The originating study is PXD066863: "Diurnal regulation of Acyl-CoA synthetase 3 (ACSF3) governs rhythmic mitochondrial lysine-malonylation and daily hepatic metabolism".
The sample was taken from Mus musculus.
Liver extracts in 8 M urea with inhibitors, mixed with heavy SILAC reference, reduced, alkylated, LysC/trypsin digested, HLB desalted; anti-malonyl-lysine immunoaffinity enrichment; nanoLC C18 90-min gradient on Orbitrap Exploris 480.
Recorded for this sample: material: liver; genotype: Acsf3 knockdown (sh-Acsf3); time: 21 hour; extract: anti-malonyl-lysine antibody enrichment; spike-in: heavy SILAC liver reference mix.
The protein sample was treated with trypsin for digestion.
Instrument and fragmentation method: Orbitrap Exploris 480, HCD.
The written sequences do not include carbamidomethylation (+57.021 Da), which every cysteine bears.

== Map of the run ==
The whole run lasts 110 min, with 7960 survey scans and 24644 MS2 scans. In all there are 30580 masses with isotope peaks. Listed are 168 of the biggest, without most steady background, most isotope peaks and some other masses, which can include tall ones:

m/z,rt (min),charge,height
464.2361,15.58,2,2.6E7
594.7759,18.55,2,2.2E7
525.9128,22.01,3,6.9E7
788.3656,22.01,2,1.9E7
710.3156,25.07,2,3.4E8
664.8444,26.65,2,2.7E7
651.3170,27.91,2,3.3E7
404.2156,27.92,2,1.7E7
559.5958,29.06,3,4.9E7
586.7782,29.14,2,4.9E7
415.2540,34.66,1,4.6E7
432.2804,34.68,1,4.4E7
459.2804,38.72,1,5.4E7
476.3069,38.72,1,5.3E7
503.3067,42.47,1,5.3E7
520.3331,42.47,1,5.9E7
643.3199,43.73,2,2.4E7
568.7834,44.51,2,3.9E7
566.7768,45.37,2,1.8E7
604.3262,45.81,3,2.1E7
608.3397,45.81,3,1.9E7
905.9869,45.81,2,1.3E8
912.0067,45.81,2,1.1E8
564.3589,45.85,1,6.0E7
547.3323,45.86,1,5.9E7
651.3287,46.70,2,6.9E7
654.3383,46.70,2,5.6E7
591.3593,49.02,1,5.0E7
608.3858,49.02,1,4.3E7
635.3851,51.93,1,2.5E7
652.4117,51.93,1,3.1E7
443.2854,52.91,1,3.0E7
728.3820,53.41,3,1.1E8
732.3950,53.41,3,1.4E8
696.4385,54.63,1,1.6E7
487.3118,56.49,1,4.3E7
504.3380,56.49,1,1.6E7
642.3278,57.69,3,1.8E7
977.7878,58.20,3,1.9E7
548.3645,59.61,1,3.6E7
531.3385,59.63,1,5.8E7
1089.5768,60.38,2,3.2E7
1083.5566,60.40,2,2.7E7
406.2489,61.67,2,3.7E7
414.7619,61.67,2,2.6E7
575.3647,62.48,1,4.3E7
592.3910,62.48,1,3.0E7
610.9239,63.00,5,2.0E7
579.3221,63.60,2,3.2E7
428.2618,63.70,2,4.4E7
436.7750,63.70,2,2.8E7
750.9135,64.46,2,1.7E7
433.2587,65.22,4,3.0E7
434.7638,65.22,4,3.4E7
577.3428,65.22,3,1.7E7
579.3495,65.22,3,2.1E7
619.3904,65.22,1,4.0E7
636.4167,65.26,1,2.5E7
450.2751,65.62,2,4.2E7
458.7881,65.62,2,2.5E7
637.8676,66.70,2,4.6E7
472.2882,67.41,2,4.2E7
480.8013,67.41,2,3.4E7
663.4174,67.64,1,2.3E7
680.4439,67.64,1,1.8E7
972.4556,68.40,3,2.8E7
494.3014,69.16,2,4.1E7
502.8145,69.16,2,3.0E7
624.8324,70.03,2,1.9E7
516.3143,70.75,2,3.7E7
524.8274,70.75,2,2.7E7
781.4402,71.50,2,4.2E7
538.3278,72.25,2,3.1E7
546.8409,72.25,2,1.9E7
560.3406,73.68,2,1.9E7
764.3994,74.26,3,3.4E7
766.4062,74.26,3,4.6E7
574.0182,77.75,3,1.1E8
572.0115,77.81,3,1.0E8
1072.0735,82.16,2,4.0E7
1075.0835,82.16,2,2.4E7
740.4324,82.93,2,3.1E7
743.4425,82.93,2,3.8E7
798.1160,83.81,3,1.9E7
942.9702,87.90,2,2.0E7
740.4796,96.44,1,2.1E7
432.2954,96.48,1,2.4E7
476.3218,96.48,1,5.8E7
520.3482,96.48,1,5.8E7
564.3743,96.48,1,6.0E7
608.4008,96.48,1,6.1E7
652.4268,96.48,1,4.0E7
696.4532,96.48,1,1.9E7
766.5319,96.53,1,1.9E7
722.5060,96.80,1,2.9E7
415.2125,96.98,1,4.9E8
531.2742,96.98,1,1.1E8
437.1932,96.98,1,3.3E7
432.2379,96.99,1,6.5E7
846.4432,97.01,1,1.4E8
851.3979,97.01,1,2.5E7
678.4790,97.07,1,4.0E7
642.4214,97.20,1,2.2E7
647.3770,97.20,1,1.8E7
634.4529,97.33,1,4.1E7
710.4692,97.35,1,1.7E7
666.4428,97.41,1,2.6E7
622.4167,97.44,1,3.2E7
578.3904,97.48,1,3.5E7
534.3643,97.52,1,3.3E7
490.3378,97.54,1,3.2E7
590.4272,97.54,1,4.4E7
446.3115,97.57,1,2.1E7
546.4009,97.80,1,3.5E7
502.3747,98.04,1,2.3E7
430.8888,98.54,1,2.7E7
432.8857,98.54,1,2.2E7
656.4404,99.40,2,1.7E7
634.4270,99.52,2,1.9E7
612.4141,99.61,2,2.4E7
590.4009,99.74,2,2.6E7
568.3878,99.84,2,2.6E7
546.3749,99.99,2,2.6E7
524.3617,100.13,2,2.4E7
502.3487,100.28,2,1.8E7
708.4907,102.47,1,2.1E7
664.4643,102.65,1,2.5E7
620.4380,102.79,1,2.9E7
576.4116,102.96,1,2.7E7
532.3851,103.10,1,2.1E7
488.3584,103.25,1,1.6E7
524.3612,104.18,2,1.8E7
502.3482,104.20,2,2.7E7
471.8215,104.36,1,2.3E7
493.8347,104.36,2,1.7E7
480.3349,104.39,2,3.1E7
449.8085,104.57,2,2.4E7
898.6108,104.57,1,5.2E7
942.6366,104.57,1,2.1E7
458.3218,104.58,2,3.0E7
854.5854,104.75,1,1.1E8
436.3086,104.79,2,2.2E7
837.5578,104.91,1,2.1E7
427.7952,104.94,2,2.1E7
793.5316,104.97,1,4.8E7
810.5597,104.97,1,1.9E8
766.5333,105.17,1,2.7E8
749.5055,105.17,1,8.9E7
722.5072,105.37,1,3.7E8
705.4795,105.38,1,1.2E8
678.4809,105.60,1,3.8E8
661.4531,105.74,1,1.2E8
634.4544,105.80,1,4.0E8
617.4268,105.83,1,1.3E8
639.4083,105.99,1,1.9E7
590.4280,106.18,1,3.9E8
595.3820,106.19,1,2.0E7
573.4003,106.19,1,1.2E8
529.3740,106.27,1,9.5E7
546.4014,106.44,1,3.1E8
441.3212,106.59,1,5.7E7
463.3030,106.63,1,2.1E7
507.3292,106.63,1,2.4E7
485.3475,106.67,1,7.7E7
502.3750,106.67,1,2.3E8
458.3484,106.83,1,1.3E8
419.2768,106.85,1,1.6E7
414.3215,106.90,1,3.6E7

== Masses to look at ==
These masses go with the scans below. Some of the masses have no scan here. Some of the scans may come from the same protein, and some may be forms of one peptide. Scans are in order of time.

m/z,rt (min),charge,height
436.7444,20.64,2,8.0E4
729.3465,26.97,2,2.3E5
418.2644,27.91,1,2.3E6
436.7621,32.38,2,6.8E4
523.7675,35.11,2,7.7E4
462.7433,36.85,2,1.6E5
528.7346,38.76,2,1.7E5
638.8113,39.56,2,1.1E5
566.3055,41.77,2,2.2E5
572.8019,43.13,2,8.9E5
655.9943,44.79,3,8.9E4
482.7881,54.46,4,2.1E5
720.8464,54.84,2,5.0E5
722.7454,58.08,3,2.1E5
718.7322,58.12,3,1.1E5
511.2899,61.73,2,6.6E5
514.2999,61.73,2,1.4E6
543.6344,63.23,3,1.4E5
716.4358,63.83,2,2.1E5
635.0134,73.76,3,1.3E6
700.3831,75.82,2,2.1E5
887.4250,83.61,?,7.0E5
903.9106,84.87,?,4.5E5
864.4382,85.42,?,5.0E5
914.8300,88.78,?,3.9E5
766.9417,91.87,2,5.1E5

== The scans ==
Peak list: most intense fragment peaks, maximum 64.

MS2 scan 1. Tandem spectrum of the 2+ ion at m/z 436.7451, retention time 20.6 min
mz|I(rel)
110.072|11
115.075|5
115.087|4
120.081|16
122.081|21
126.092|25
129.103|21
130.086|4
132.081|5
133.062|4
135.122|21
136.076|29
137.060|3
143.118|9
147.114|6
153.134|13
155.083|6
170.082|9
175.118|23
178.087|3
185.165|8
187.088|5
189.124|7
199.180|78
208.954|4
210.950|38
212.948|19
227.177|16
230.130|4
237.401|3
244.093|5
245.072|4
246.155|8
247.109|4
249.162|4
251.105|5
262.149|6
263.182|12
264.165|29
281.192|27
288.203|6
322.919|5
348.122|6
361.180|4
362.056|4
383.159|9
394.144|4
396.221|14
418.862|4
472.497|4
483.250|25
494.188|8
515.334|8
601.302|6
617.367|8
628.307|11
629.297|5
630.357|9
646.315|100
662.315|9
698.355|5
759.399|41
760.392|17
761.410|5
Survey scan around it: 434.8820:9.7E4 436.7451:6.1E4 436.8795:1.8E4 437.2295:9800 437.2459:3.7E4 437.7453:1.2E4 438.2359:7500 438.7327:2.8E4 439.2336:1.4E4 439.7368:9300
Identified fragments: 153.134 is y1 +K[Label:13C(6)], 281.192 is y2 +Q, 396.221 is y3 +D, 483.250 is y4 +S, 646.315 is y5 +Y, 759.399 is y6 +L, 227.177 is b2 +IL, 135.122 is y1-H2O, 263.182 is y2-H2O, 264.165 is y2-NH3, 628.307 is y5-H2O, 629.297 is y5-NH3, 199.180 is a2, 244.093 is int DQ, 251.105 is int YS, 494.188 is int YSDQ, 136.076 is Y immonium
Proposed sequence: ILYSDQK[Label:13C(6)] [confident]
Source protein: Urocanate hydratase (Uroc1, Q8VC12) (or a close relative)

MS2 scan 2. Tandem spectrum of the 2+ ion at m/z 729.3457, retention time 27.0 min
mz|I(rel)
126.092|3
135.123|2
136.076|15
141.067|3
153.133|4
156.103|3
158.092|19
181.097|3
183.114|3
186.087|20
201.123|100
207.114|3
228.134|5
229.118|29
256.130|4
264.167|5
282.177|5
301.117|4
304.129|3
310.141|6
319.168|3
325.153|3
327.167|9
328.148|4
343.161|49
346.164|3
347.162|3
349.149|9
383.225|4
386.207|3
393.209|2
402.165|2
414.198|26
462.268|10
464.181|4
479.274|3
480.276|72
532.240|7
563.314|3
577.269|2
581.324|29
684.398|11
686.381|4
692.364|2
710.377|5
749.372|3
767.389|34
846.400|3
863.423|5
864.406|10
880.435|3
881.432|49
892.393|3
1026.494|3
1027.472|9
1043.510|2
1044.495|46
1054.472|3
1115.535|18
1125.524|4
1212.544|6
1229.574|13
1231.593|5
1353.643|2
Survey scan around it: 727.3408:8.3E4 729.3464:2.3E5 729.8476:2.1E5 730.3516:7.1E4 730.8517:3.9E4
Identified fragments: 153.133 is y1 +K[Label:13C(6)], 282.177 is y2 +E, 383.225 is y3 +T, 480.276 is y4 +P, 581.324 is y5 +T, 767.389 is y7 +GE, 881.432 is y8 +N, 1044.495 is y9 +Y, 1115.535 is y10 +A, 1229.574 is y11 +N, 229.118 is b2 +DI, 343.161 is b3 +N, 414.198 is b4 +A, 135.123 is y1-H2O, 264.167 is y2-H2O, 462.268 is y4-H2O, 563.314 is y5-H2O, 692.364 is y6-H2O, 749.372 is y7-H2O, 863.423 is y8-H2O, 864.406 is y8-NH3, 1026.494 is y9-H2O, 1027.472 is y9-NH3, 1212.544 is y11-NH3, 325.153 is b3-H2O, 201.123 is a2, 386.207 is a4, 158.092 is int NA-CO, 186.087 is int NA, 228.134 is int IN, 301.117 is int NGE, 310.141 is int ETP-H2O, 328.148 is int ETP, 349.149 is int NAY, 402.165 is int NGET, 464.181 is int YNGE, 136.076 is Y immonium
Proposed sequence: DINAYNGETPTEK[Label:13C(6)] [confident]
Source protein: Peroxiredoxin-6 (Prdx6, O08709)

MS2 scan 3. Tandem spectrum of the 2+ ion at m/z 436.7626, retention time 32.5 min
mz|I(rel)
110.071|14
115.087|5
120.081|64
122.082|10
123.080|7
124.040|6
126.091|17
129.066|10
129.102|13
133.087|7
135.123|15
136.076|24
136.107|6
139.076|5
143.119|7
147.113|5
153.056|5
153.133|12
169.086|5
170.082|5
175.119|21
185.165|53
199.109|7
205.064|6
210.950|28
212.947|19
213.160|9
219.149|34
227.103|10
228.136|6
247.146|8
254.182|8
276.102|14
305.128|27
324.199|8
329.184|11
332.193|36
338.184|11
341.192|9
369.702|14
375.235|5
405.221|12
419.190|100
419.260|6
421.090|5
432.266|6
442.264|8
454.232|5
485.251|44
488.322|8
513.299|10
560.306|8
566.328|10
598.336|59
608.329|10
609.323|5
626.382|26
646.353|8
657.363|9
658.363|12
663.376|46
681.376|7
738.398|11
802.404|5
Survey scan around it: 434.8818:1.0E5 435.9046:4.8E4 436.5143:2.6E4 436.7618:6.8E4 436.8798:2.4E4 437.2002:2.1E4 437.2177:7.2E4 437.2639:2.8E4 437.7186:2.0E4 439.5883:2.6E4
Identified fragments: 153.133 is y1 +K[Label:13C(6)], 254.182 is y2 +T, 442.264 is y4 +TS, 513.299 is y5 +A, 626.382 is y6 +I, 247.146 is b2 +FV, 135.123 is y1-H2O, 136.107 is y1-NH3, 219.149 is a2, 120.081 is F immonium
Proposed sequence: FVIATSTK[Label:13C(6)] [likely]
Source protein: Large ribosomal subunit protein eL6 (Rpl6, P47911), if the peptide is right

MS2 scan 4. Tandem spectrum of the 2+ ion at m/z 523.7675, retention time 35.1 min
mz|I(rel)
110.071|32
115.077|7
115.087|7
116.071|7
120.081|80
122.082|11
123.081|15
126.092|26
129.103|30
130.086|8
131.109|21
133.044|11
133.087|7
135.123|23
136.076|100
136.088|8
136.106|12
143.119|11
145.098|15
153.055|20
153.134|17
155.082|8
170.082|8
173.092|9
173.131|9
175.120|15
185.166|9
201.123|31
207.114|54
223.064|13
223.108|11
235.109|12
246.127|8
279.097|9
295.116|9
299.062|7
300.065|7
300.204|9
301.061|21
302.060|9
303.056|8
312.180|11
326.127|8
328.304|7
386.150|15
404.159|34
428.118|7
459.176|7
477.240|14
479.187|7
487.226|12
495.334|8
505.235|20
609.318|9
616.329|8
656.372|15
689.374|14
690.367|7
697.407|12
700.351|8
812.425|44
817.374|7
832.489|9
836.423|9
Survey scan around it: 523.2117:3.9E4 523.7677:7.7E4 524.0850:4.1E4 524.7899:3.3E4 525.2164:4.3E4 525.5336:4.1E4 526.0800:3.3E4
Identified fragments: 153.134 is y1 +K[Label:13C(6)], 697.407 is y6, 812.425 is y7 +D, 235.109 is b2 +AY, 135.123 is y1-H2O, 136.106 is y1-NH3, 207.114 is a2, 133.044 is C(cam) immonium, 136.076 is Y immonium
Proposed sequence: AYDATCLVK[Label:13C(6)] [possible]
Source protein: S-formylglutathione hydrolase (Esd, Q9R0P3), if the peptide is right

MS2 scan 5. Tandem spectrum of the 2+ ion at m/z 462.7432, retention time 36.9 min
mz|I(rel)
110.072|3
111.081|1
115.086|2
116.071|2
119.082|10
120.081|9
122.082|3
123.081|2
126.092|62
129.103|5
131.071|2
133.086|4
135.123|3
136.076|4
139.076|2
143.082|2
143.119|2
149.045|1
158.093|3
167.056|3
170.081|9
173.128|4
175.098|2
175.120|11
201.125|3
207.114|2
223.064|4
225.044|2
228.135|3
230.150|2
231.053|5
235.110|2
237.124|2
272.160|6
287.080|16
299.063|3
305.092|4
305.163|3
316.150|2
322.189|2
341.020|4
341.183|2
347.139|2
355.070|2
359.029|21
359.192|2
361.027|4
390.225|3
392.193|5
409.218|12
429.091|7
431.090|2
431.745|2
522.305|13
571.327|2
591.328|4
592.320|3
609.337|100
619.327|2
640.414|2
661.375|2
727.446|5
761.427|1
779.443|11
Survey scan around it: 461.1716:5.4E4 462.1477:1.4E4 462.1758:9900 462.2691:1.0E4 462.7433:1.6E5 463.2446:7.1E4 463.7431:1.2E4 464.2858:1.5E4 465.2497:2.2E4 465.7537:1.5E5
Identified fragments: 175.120 is y1 +R, 322.189 is y2 +F, 409.218 is y3 +S, 522.305 is y4 +L, 609.337 is y5 +S, 316.150 is b2 +TK[Malonyl], 158.093 is y1-NH3, 305.163 is y2-NH3, 392.193 is y3-NH3, 591.328 is y5-H2O, 120.081 is F immonium
Proposed sequence: TK[Malonyl]SLSFR [confident]
Source protein: Eukaryotic translation initiation factor 3 subunit E (Eif3e, P60229)

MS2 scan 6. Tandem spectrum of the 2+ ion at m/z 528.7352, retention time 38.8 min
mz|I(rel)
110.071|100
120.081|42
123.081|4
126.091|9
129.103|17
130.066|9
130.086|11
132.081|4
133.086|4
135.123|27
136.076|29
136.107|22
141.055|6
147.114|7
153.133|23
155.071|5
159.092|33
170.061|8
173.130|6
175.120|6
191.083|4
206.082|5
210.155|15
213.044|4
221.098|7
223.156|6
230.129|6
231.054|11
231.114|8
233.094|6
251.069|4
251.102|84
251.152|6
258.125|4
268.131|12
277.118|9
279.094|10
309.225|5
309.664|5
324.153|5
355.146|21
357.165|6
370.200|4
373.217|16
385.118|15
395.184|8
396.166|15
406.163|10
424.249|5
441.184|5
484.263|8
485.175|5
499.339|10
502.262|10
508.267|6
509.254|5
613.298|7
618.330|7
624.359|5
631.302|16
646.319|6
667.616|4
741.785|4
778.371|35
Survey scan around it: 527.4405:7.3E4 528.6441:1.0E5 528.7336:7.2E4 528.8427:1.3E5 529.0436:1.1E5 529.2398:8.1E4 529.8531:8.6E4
Identified fragments: 153.133 is y1 +K[Label:13C(6)], 210.155 is y2 +G, 373.217 is y3 +Y, 502.262 is y4 +E, 631.302 is y5 +E, 778.371 is y6 +F, 279.094 is b2 +DY, 135.123 is y1-H2O, 136.107 is y1-NH3, 613.298 is y5-H2O, 251.102 is a2, 406.163 is int FEE, 120.081 is F immonium, 136.076 is Y immonium
Proposed sequence: DYFEEYGK[Label:13C(6)] [confident]
Source protein: Heterogeneous nuclear ribonucleoproteins A2/B1 (Hnrnpa2b1, O88569)

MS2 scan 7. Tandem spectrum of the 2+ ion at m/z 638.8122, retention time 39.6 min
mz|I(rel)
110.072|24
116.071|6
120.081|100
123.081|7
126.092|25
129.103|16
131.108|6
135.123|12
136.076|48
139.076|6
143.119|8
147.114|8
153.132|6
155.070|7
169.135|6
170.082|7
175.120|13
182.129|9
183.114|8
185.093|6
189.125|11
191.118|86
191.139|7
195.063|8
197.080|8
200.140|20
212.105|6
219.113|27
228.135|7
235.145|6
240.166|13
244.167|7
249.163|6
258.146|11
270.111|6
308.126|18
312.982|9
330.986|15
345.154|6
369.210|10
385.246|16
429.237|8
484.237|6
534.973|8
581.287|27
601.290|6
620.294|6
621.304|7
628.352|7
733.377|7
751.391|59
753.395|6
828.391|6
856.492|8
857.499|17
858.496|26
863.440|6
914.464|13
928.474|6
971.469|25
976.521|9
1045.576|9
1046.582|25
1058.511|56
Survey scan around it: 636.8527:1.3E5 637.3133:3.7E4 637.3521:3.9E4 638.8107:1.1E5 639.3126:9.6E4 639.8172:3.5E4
Identified fragments: 153.132 is y1 +K[Label:13C(6)], 240.166 is y2 +S, 369.210 is y3 +E, 484.237 is y4 +D, 581.287 is y5 +P, 751.391 is y7 +LG, 914.464 is y8 +Y, 971.469 is y9 +G, 1058.511 is y10 +S, 219.113 is b2 +AF, 135.123 is y1-H2O, 620.294 is y6-H2O, 733.377 is y7-H2O, 345.154 is b4-H2O, 621.304 is b6-H2O, 191.118 is a2, 270.111 is int GPD, 308.126 is int SGY, 120.081 is F immonium, 136.076 is Y immonium
Proposed sequence: AFSGYLGPDESK[Label:13C(6)] [confident]
Source protein: S-formylglutathione hydrolase (Esd, Q9R0P3)

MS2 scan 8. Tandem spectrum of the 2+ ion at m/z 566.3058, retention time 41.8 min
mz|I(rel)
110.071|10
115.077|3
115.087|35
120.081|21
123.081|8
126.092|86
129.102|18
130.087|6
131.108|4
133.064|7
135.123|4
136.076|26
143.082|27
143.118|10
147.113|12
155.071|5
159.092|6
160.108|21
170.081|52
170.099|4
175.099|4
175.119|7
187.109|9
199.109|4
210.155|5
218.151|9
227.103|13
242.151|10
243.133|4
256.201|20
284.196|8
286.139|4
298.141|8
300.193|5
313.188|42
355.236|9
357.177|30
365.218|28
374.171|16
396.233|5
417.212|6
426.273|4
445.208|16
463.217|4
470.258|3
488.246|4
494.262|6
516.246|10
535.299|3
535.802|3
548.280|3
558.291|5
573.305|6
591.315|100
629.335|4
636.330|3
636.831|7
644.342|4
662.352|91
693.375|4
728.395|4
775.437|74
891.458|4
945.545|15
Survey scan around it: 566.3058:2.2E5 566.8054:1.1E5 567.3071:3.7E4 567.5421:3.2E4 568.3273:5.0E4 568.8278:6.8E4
Identified fragments: 147.113 is y1 +K, 218.151 is y2 +A, 365.218 is y3 +F, 494.262 is y4 +E, 591.315 is y5 +P, 662.352 is y6 +A, 775.437 is y7 +L, 143.082 is b2 +AA, 357.177 is b3 +K[Malonyl], 470.258 is b4 +L, 129.102 is y1-H2O, 130.087 is y1-NH3, 573.305 is y5-H2O, 644.342 is y6-H2O, 115.087 is a2, 199.109 is int PE-CO, 227.103 is int PE, 286.139 is int AK[Malonyl], 298.141 is int APE, 374.171 is int PEF, 445.208 is int APEF, 120.081 is F immonium
Proposed sequence: AAK[Malonyl]LAPEFAK [confident]
Source protein: Peroxiredoxin-6 (Prdx6, O08709)

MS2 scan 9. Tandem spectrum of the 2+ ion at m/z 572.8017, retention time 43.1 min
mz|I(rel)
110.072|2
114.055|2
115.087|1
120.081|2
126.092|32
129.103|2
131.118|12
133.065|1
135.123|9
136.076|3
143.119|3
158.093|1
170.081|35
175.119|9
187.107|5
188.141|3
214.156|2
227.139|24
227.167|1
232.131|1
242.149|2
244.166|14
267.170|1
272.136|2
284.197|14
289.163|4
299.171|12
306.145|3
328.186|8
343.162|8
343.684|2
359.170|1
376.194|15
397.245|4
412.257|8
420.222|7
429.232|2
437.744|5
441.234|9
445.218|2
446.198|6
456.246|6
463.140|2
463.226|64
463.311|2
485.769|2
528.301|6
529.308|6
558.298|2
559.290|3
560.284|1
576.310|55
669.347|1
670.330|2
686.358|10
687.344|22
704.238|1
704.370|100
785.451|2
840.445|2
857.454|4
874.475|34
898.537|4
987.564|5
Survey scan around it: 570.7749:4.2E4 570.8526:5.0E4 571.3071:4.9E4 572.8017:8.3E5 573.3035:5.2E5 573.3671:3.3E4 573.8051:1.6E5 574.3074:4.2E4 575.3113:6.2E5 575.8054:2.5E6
Identified fragments: 175.119 is y1 +R, 289.163 is y2 +N, 376.194 is y3 +S, 463.226 is y4 +S, 576.310 is y5 +I, 704.370 is y6 +Q, 114.055 is b1 +[Acetyl]-A, 227.139 is b2 +L, 441.234 is b3 +K[Malonyl], 158.093 is y1-NH3, 272.136 is y2-NH3, 359.170 is y3-NH3, 445.218 is y4-H2O, 446.198 is y4-NH3, 558.298 is y5-H2O, 686.358 is y6-H2O, 687.344 is y6-NH3, 343.684 is y6-H2O++, 214.156 is int QI-CO, 242.149 is int QI, 328.186 is int LK[Malonyl], 343.162 is int K[Malonyl]Q, 456.246 is int LK[Malonyl]Q
Proposed sequence: [Acetyl]-ALK[Malonyl]QISSNR [confident]
Source protein: S-formylglutathione hydrolase (Esd, Q9R0P3)

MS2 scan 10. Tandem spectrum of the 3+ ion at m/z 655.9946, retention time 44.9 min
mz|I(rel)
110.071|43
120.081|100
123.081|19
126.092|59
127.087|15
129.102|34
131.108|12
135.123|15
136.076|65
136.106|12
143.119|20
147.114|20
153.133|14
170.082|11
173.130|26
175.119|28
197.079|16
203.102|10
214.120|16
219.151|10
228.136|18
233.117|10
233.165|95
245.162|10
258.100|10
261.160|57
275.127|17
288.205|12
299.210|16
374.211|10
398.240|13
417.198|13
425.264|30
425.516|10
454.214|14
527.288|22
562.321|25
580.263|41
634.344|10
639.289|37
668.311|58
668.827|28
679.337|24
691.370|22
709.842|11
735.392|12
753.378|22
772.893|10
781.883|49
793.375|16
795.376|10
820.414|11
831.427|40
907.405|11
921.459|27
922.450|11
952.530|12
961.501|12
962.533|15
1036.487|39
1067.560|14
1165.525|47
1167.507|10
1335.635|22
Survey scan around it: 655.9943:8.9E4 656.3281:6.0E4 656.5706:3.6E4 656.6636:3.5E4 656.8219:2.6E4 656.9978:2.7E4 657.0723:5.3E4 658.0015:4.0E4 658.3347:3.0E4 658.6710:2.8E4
Identified fragments: 175.119 is y1 +R, 288.205 is y2 +L, 425.264 is y3 +H, 562.321 is y4 +H, 691.370 is y5 +E, 820.414 is y6 +E, 921.459 is y7 +T, 1036.487 is y8 +D, 1165.525 is y9 +E, 261.160 is b2 +LF, 795.376 is y13-NH3++, 233.165 is a2, 214.120 is int VGG, 228.136 is int GGI, 110.071 is H immonium, 120.081 is F immonium
Proposed sequence: LFVGGIK[Malonyl]EDTEEHHLR [probable] / IFVGGIK[Malonyl]EDTEEHHLR [unlikely]
Mass alone cannot separate the I and L versions.
Source protein: Heterogeneous nuclear ribonucleoproteins A2/B1 (Hnrnpa2b1, O88569) (or a close relative)

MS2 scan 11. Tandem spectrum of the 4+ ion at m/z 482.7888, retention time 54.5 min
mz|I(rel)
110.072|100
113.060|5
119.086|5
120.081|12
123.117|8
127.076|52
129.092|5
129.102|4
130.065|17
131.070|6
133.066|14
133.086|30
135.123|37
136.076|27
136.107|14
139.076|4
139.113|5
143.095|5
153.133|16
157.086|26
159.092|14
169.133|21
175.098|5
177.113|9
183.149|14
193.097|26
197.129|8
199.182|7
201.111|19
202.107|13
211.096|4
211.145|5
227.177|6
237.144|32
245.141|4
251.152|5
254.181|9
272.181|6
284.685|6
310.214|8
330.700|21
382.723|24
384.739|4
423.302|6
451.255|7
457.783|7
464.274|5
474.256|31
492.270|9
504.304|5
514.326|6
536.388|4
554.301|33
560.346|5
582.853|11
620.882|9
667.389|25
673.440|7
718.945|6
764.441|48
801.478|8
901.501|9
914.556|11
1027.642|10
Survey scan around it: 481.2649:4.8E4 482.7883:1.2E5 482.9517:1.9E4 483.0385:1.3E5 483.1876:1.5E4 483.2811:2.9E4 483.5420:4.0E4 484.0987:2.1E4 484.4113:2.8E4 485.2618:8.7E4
Identified fragments: 153.133 is y1 +K[Label:13C(6)], 254.181 is y2 +T, 554.301 is y5 +GGW, 667.389 is y6 +L, 764.441 is y7 +P, 382.723 is y7++, 901.501 is y8 +H, 451.255 is y8++, 620.882 is y11++ +LLL, 718.945 is y13++ +PV, 492.270 is b4, 801.478 is b7 +PVL, 914.556 is b8 +L, 457.783 is b8++, 1027.642 is b9 +L, 514.326 is b9++, 582.853 is b10++ +H, 135.123 is y1-H2O, 136.107 is y1-NH3, 474.256 is b4-H2O, 193.097 is a2, 464.274 is a4, 169.133 is int PV-CO, 183.149 is int PL-CO, 197.129 is int PV, 199.182 is int LL-CO, 211.145 is int PL, 227.177 is int LL, 251.152 is int LH, 272.181 is int K[Label:13C(6)]H, 310.214 is int PVL, 673.440 is int PVLLLH, 110.072 is H immonium, 136.076 is Y immonium, 159.092 is W immonium
Proposed sequence: GYK[Label:13C(6)]HPVLLLHPLGGWTK[Label:13C(6)] [confident]
Source protein: Bifunctional 3'-phosphoadenosine 5'-phosphosulfate synthase 2 (Papss2, O88428)

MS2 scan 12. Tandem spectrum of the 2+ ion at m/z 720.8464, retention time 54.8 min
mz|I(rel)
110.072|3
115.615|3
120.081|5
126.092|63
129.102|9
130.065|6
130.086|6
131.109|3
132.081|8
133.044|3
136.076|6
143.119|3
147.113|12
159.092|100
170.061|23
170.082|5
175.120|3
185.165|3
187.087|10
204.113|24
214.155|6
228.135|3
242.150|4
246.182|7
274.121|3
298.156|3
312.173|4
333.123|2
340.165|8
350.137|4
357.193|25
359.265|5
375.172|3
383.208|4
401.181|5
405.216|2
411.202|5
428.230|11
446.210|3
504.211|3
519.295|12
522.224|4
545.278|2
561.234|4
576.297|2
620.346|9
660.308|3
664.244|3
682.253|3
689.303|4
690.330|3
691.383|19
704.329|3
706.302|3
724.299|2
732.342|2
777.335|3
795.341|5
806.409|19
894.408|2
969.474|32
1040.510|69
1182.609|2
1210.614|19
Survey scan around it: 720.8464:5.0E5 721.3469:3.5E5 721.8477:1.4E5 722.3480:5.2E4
Identified fragments: 147.113 is y1 +K, 246.182 is y2 +V, 359.265 is y3 +L, 519.295 is y4 +C, 620.346 is y5 +T, 691.383 is y6 +A, 806.409 is y7 +D, 969.474 is y8 +Y, 1040.510 is y9 +A, 401.181 is b2 +WK[Malonyl], 129.102 is y1-H2O, 130.086 is y1-NH3, 274.121 is int CL, 333.123 is int ATC, 350.137 is int AYD, 375.172 is int TCL, 446.210 is int ATCL, 133.044 is C(cam) immonium, 136.076 is Y immonium, 159.092 is W immonium
Proposed sequence: WK[Malonyl]AYDATCLVK [confident]
Source protein: S-formylglutathione hydrolase (Esd, Q9R0P3)

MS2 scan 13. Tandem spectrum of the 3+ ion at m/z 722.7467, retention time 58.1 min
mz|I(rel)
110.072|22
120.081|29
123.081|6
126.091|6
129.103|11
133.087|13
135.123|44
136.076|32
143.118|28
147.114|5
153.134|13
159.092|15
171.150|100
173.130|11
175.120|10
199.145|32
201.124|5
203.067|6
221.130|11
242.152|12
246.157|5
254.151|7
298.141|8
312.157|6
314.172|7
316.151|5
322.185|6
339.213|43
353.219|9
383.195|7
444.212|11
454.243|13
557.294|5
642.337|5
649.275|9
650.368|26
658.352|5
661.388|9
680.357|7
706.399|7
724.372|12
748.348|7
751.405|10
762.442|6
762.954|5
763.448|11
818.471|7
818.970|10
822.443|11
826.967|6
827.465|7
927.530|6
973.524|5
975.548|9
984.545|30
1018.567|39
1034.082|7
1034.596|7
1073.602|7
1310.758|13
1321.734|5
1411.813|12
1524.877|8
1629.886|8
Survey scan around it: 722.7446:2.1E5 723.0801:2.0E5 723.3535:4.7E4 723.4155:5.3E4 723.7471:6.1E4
Identified fragments: 153.134 is y1 +K[Label:13C(6)], 339.213 is y2 +W, 454.243 is y3 +D, 650.368 is y5 +PV, 751.405 is y6 +T, 822.443 is y7 +A, 1018.567 is y9 +PV, 1310.758 is y12 +GTK[Label:13C(6)], 1411.813 is y13 +T, 706.399 is y13++, 1524.877 is y14 +L, 762.954 is y14++, 826.967 is y15++ +Q, 984.545 is y18++ +DSL, 1034.082 is y19++ +V, 199.145 is b2 +VV, 314.172 is b3 +D, 642.337 is b6 +SLQ, 135.123 is y1-H2O, 322.185 is y2-NH3, 818.471 is y15-NH3++, 975.548 is y18-H2O++, 383.195 is b4-H2O, 171.150 is a2, 173.130 is int SL-CO, 201.124 is int SL, 203.067 is int DS, 242.152 is int LQ, 298.141 is int DSL-H2O, 312.157 is int PVD, 316.151 is int DSL, 444.212 is int DSLQ, 159.092 is W immonium, 818.970 is y15-NH3++ iso1, 827.465 is y15++ iso1
Proposed sequence: VVDSLQLTGTK[Label:13C(6)]PVATPVDWK[Label:13C(6)] [confident]
Source protein: Peroxiredoxin-6 (Prdx6, O08709)

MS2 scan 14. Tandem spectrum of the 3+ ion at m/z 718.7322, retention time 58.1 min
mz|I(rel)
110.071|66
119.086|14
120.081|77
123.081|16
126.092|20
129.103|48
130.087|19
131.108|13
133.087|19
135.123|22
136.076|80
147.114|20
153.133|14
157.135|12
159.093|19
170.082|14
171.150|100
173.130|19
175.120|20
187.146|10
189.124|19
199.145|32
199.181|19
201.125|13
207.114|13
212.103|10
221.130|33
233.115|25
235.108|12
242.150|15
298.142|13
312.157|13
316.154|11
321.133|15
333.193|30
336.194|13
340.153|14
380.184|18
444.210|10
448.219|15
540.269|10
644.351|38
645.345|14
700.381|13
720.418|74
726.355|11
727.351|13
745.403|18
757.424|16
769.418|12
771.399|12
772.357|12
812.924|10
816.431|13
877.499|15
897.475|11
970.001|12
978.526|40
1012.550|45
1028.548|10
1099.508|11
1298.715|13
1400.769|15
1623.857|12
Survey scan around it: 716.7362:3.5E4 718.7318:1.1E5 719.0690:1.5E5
Relative to scan 13, the neutral mass is about 12.04 Da lighter. The peaks in common include scan 13's b2. Moved by the same mass, divided by the ion's charge: scan 13's y12 to 1298.715, y13++ to 700.381, y18++ to 978.526.
Identified fragments: 147.114 is y1 +K, 333.193 is y2 +W, 448.219 is y3 +D, 644.351 is y5 +PV, 816.431 is y7 +AT, 1012.550 is y9 +PV, 1298.715 is y12 +GTK, 700.381 is y13++ +T, 877.499 is y16++ +LQL, 978.526 is y18++ +DS, 199.145 is b2 +VV, 129.103 is y1-H2O, 130.087 is y1-NH3, 897.475 is y8-H2O, 1623.857 is y15-NH3, 970.001 is y18-NH3++, 171.150 is a2, 298.142 is int DSL-H2O, 312.157 is int PVD, 316.154 is int DSL, 444.210 is int DSLQ, 159.093 is W immonium
Proposed sequence: VVDSLQLTGTKPVATPVDWK [confident]
Source protein: Peroxiredoxin-6 (Prdx6, O08709)

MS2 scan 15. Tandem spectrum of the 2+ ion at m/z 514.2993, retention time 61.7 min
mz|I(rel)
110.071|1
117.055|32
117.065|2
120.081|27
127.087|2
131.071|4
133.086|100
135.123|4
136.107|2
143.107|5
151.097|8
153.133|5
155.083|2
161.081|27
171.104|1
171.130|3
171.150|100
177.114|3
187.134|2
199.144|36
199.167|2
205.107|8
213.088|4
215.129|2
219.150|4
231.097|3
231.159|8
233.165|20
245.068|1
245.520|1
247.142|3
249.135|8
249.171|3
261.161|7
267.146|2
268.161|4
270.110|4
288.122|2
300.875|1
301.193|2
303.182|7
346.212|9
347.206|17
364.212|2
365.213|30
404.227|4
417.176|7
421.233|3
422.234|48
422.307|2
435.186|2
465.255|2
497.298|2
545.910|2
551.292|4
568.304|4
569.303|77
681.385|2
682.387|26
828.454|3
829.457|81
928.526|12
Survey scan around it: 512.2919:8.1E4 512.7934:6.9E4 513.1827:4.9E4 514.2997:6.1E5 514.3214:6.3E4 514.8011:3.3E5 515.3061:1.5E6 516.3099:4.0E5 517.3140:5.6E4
Identified fragments: 153.133 is y1 +K[Label:13C(6)], 268.161 is y2 +D, 365.213 is y3 +P, 422.234 is y4 +G, 569.303 is y5 +F, 682.387 is y6 +I, 829.457 is y7 +F, 928.526 is y8 +V, 199.144 is b2 +VV, 346.212 is b3 +F, 135.123 is y1-H2O, 136.107 is y1-NH3, 347.206 is y3-H2O, 404.227 is y4-H2O, 551.292 is y5-H2O, 171.150 is a2, 127.087 is int GP-CO, 155.083 is int GP, 213.088 is int PD, 219.150 is int VF-CO, 233.165 is int FI-CO, 247.142 is int VF, 261.161 is int FI, 270.110 is int GPD, 417.176 is int FGPD, 120.081 is F immonium
Proposed sequence: VVFIFGPDK[Label:13C(6)] [confident]
Source protein: Peroxiredoxin-6 (Prdx6, O08709)

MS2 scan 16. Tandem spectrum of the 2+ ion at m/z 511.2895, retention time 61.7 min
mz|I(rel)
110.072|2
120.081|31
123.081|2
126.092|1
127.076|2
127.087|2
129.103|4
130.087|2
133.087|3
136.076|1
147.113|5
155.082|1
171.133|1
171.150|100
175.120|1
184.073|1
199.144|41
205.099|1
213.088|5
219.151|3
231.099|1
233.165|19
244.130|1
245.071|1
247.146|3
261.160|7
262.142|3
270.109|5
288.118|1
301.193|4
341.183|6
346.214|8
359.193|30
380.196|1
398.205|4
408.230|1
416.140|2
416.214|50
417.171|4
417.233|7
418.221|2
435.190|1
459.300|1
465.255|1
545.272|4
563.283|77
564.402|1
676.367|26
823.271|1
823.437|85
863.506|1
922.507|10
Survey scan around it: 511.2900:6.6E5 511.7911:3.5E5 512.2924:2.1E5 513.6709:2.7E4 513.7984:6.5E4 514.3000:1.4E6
Against scan 15, the neutral mass is about 6.02 Da lighter. Recurring here: scan 15's b2 and b3. Moved by the same mass: scan 15's y1 to 147.113, y2 to 262.142, y3 to 359.193, y4 to 416.214, y5 to 563.283.
Identified fragments: 147.113 is y1 +K, 262.142 is y2 +D, 359.193 is y3 +P, 416.214 is y4 +G, 563.283 is y5 +F, 676.367 is y6 +I, 823.437 is y7 +F, 922.507 is y8 +V, 199.144 is b2 +VV, 346.214 is b3 +F, 459.300 is b4 +I, 129.103 is y1-H2O, 130.087 is y1-NH3, 244.130 is y2-H2O, 341.183 is y3-H2O, 398.205 is y4-H2O, 545.272 is y5-H2O, 171.150 is a2, 127.087 is int GP-CO, 155.082 is int GP, 205.099 is int FG, 213.088 is int PD, 219.151 is int VF-CO, 233.165 is int FI-CO, 247.146 is int VF, 261.160 is int FI, 270.109 is int GPD, 408.230 is int FIF, 120.081 is F immonium
Proposed sequence: VVFIFGPDK [confident]
Source protein: Peroxiredoxin-6 (Prdx6, O08709)

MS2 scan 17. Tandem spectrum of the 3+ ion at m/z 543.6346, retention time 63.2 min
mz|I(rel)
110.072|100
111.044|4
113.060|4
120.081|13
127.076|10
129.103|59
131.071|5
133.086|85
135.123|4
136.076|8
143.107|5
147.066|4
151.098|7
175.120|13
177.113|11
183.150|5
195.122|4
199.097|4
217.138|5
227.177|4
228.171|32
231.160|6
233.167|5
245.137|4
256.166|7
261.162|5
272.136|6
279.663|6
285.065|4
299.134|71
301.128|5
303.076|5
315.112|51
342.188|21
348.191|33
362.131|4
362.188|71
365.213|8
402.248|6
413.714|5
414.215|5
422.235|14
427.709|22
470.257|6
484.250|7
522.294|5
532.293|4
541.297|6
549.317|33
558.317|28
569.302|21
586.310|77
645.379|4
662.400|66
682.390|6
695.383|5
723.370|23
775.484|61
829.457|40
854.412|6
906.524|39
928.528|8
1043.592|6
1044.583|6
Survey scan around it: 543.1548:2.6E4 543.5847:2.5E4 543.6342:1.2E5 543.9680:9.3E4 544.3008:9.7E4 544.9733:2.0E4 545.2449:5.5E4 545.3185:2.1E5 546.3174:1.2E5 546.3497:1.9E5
Identified fragments: 175.120 is y1 +R, 402.248 is y3 +LN, 549.317 is y4 +F, 662.400 is y5 +L, 775.484 is y6 +I, 906.524 is y7 +M, 1043.592 is y8 +H, 522.294 is y8++, 342.188 is b3 +RGQ, 586.310 is b5 +PF, 723.370 is b6 +H, 362.188 is b6++, 854.412 is b7 +M, 427.709 is b7++, 484.250 is b8++ +I, 272.136 is y2-NH3, 532.293 is y4-NH3, 645.379 is y5-NH3, 558.317 is a5, 227.177 is int IL, 233.167 is int LF-CO, 261.162 is int LF, 110.072 is H immonium, 120.081 is F immonium
Proposed sequence: RGQPFHMILFLNR [confident]
Source protein: Protein-glutamine gamma-glutamyltransferase K (Tgm1, Q9JLF6)

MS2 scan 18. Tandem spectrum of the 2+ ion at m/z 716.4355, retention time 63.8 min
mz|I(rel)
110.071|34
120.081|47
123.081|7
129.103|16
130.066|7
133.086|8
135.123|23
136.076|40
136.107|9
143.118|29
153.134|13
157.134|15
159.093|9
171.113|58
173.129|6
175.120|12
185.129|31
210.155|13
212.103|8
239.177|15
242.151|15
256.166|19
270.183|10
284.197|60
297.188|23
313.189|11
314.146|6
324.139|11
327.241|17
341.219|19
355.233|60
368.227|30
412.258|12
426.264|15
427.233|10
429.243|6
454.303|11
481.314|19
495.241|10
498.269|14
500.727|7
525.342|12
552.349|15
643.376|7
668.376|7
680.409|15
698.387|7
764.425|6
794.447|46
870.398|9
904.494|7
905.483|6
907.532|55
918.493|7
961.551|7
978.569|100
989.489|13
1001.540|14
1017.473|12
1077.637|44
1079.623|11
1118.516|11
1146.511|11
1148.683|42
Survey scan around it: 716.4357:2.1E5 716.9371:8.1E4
Identified fragments: 153.134 is y1 +K[Label:13C(6)], 210.155 is y2 +G, 297.188 is y3 +S, 368.227 is y4 +A, 481.314 is y5 +I, 552.349 is y6 +A, 680.409 is y7 +Q, 794.447 is y8 +N, 907.532 is y9 +I, 978.569 is y10 +A, 1077.637 is y11 +V, 1148.683 is y12 +A, 171.113 is b2 +VA, 284.197 is b3 +I, 355.233 is b4 +A, 454.303 is b5 +V, 525.342 is b6 +A, 135.123 is y1-H2O, 136.107 is y1-NH3, 961.551 is y10-NH3, 143.118 is a2, 327.241 is a4, 157.134 is int AI-CO, 185.129 is int AI, 242.151 is int AVA, 256.166 is int AIA, 313.189 is int QAI, 314.146 is int NQA, 427.233 is int AINQ
Proposed sequence: VAIAVAINQAIASGK[Label:13C(6)] [confident]
Source protein: Urocanate hydratase (Uroc1, Q8VC12)

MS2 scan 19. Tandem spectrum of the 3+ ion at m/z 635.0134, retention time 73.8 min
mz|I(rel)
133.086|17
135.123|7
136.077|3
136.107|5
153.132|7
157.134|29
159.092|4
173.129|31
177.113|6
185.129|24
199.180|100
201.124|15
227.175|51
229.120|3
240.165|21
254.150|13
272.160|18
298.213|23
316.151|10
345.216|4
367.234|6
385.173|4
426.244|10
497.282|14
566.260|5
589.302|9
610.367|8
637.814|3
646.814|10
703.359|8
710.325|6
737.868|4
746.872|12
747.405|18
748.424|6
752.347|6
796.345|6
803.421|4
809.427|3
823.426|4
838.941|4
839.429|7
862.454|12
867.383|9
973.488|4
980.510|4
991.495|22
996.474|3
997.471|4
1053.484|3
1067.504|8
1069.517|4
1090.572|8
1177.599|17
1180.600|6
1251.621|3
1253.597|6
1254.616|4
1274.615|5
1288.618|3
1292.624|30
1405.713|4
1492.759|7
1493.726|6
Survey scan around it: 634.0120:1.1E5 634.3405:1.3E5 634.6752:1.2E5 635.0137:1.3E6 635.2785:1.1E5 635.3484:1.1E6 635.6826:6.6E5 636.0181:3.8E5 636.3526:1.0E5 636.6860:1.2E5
Identified fragments: 153.132 is y1 +K[Label:13C(6)], 240.165 is y2 +S, 426.244 is y3 +W, 497.282 is y4 +A, 610.367 is y5 +L, 862.454 is y7 +DH, 991.495 is y8 +E, 1090.572 is y9 +V, 1177.599 is y10 +S, 589.302 is y10++, 1292.624 is y11 +D, 646.814 is y11++, 1405.713 is y12 +I, 703.359 is y12++, 1492.759 is y13 +S, 746.872 is y13++, 803.421 is y14++ +L, 838.941 is y15++ +A, 227.175 is b2 +LI, 298.213 is b3 +A, 135.123 is y1-H2O, 136.107 is y1-NH3, 973.488 is y8-H2O, 1274.615 is y11-H2O, 637.814 is y11-H2O++, 737.868 is y13-H2O++, 823.426 is b15-H2O++, 199.180 is a2, 157.134 is int IA-CO, 173.129 is int LS-CO, 185.129 is int IA, 201.124 is int LS, 229.120 is int ID, 254.150 is int ALS-H2O, 272.160 is int ALS, 316.151 is int SID, 159.092 is W immonium
Proposed sequence: LIALSIDSVEDHLAWSK[Label:13C(6)] [confident]
Source protein: Peroxiredoxin-6 (Prdx6, O08709)

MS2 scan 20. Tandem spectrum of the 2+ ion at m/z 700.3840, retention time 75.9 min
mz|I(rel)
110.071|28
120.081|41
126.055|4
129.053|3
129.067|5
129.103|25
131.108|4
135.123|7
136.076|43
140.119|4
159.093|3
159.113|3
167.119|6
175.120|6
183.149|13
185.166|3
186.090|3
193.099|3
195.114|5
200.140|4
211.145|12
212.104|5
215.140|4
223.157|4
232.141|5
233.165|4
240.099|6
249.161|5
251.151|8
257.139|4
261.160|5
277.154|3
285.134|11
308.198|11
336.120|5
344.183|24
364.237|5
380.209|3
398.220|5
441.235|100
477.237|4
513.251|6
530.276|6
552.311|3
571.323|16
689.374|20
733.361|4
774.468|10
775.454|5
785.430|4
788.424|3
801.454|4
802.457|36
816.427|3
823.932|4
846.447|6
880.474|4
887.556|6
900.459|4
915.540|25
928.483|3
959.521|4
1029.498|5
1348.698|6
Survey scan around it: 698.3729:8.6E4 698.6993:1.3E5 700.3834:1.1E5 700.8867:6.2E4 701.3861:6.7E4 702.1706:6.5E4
Identified fragments: -
Proposed sequence: no confident match

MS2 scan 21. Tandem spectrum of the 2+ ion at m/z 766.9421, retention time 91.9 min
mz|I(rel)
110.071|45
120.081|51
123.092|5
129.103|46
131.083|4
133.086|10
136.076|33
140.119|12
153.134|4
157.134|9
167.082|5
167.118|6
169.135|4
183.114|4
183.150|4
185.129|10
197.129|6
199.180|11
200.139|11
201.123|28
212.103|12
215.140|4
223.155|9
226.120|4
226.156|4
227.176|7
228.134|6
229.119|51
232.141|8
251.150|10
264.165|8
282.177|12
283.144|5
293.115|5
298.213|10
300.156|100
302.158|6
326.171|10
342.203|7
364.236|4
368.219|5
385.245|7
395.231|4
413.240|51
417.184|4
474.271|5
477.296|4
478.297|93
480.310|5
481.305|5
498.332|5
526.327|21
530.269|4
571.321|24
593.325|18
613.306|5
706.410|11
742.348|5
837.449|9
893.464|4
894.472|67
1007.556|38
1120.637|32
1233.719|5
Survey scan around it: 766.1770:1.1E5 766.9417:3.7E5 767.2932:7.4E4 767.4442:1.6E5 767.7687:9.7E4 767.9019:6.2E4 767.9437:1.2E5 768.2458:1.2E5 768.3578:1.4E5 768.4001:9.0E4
Identified fragments: 153.134 is y1 +K[Label:13C(6)], 282.177 is y2 +E, 478.297 is y4 +PV, 593.325 is y5 +D, 706.410 is y6 +L, 837.449 is y7 +M, 894.472 is y8 +G, 1007.556 is y9 +L, 1120.637 is y10 +L, 1233.719 is y11 +I, 229.119 is b2 +DL, 300.156 is b3 +A, 413.240 is b4 +I, 526.327 is b5 +L, 264.165 is y2-H2O, 395.231 is b4-H2O, 201.123 is a2, 385.245 is a4, 498.332 is a5, 157.134 is int LA-CO, 169.135 is int PV-CO, 185.129 is int LA, 197.129 is int PV, 199.180 is int IL-CO, 227.176 is int IL, 298.213 is int LAI, 326.171 is int LDP, 417.184 is int GMLD
Proposed sequence: DLAILLGMLDPVEK[Label:13C(6)] [confident]
Source protein: Peroxiredoxin-6 (Prdx6, O08709)

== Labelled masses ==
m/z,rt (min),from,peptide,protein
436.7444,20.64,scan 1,ILYSDQK[Label:13C(6)],Uroc1 (or a close relative)
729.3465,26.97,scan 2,DINAYNGETPTEK[Label:13C(6)],Prdx6
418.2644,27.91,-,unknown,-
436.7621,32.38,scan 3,FVIATSTK[Label:13C(6)] (uncertain),"Rpl6, if the peptide is right"
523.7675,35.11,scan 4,AYDATCLVK[Label:13C(6)] (only a guess),"Esd, if the peptide is right"
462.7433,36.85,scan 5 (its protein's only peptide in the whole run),TK[Malonyl]SLSFR,Eif3e (rests on one peptide)
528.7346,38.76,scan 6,DYFEEYGK[Label:13C(6)],Hnrnpa2b1
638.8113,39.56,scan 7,AFSGYLGPDESK[Label:13C(6)],Esd
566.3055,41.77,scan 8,AAK[Malonyl]LAPEFAK,Prdx6
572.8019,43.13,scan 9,[Acetyl]-ALK[Malonyl]QISSNR,Esd
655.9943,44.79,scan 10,LFVGGIK[Malonyl]EDTEEHHLR,Hnrnpa2b1 (or a close relative)
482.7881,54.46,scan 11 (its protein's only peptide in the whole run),GYK[Label:13C(6)]HPVLLLHPLGGWTK[Label:13C(6)],Papss2 (rests on one peptide)
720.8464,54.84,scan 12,WK[Malonyl]AYDATCLVK,Esd
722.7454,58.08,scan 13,VVDSLQLTGTK[Label:13C(6)]PVATPVDWK[Label:13C(6)],Prdx6
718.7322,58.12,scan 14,VVDSLQLTGTKPVATPVDWK,Prdx6
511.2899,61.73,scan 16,VVFIFGPDK,Prdx6
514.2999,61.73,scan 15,VVFIFGPDK[Label:13C(6)],Prdx6
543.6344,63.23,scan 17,RGQPFHMILFLNR,Tgm1
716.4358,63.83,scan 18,VAIAVAINQAIASGK[Label:13C(6)],Uroc1
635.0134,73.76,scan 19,LIALSIDSVEDHLAWSK[Label:13C(6)],Prdx6
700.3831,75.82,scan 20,unknown,-
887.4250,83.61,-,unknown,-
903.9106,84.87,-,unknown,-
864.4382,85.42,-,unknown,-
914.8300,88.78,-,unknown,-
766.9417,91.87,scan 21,DLAILLGMLDPVEK[Label:13C(6)],Prdx6

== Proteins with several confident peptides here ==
- Scans 1 and 18: 2 peptides of Urocanate hydratase (Uroc1, Q8VC12). These scans cover residues 511-517 and 520-534 of its 676 residues. 1 of the peptides could also come from a close relative.
- Scans 2, 8, 13, 14, 15, 16, 19 and 21: 6 peptides of Peroxiredoxin-6 (Prdx6, O08709). These scans cover residues 54-63, 68-97, 109-122, 133-141 and 163-182 of its 224 residues.
- Scans 6 and 10: 2 peptides of Heterogeneous nuclear ribonucleoproteins A2/B1 (Hnrnpa2b1, O88569). These scans cover residues 114-137 of its 353 residues. 1 of the peptides could also come from a close relative.
- Scans 7, 9 and 12: 3 peptides of S-formylglutathione hydrolase (Esd, Q9R0P3). These scans cover residues 2-10 and 187-209 of its 282 residues. Scan 4 may belong here too.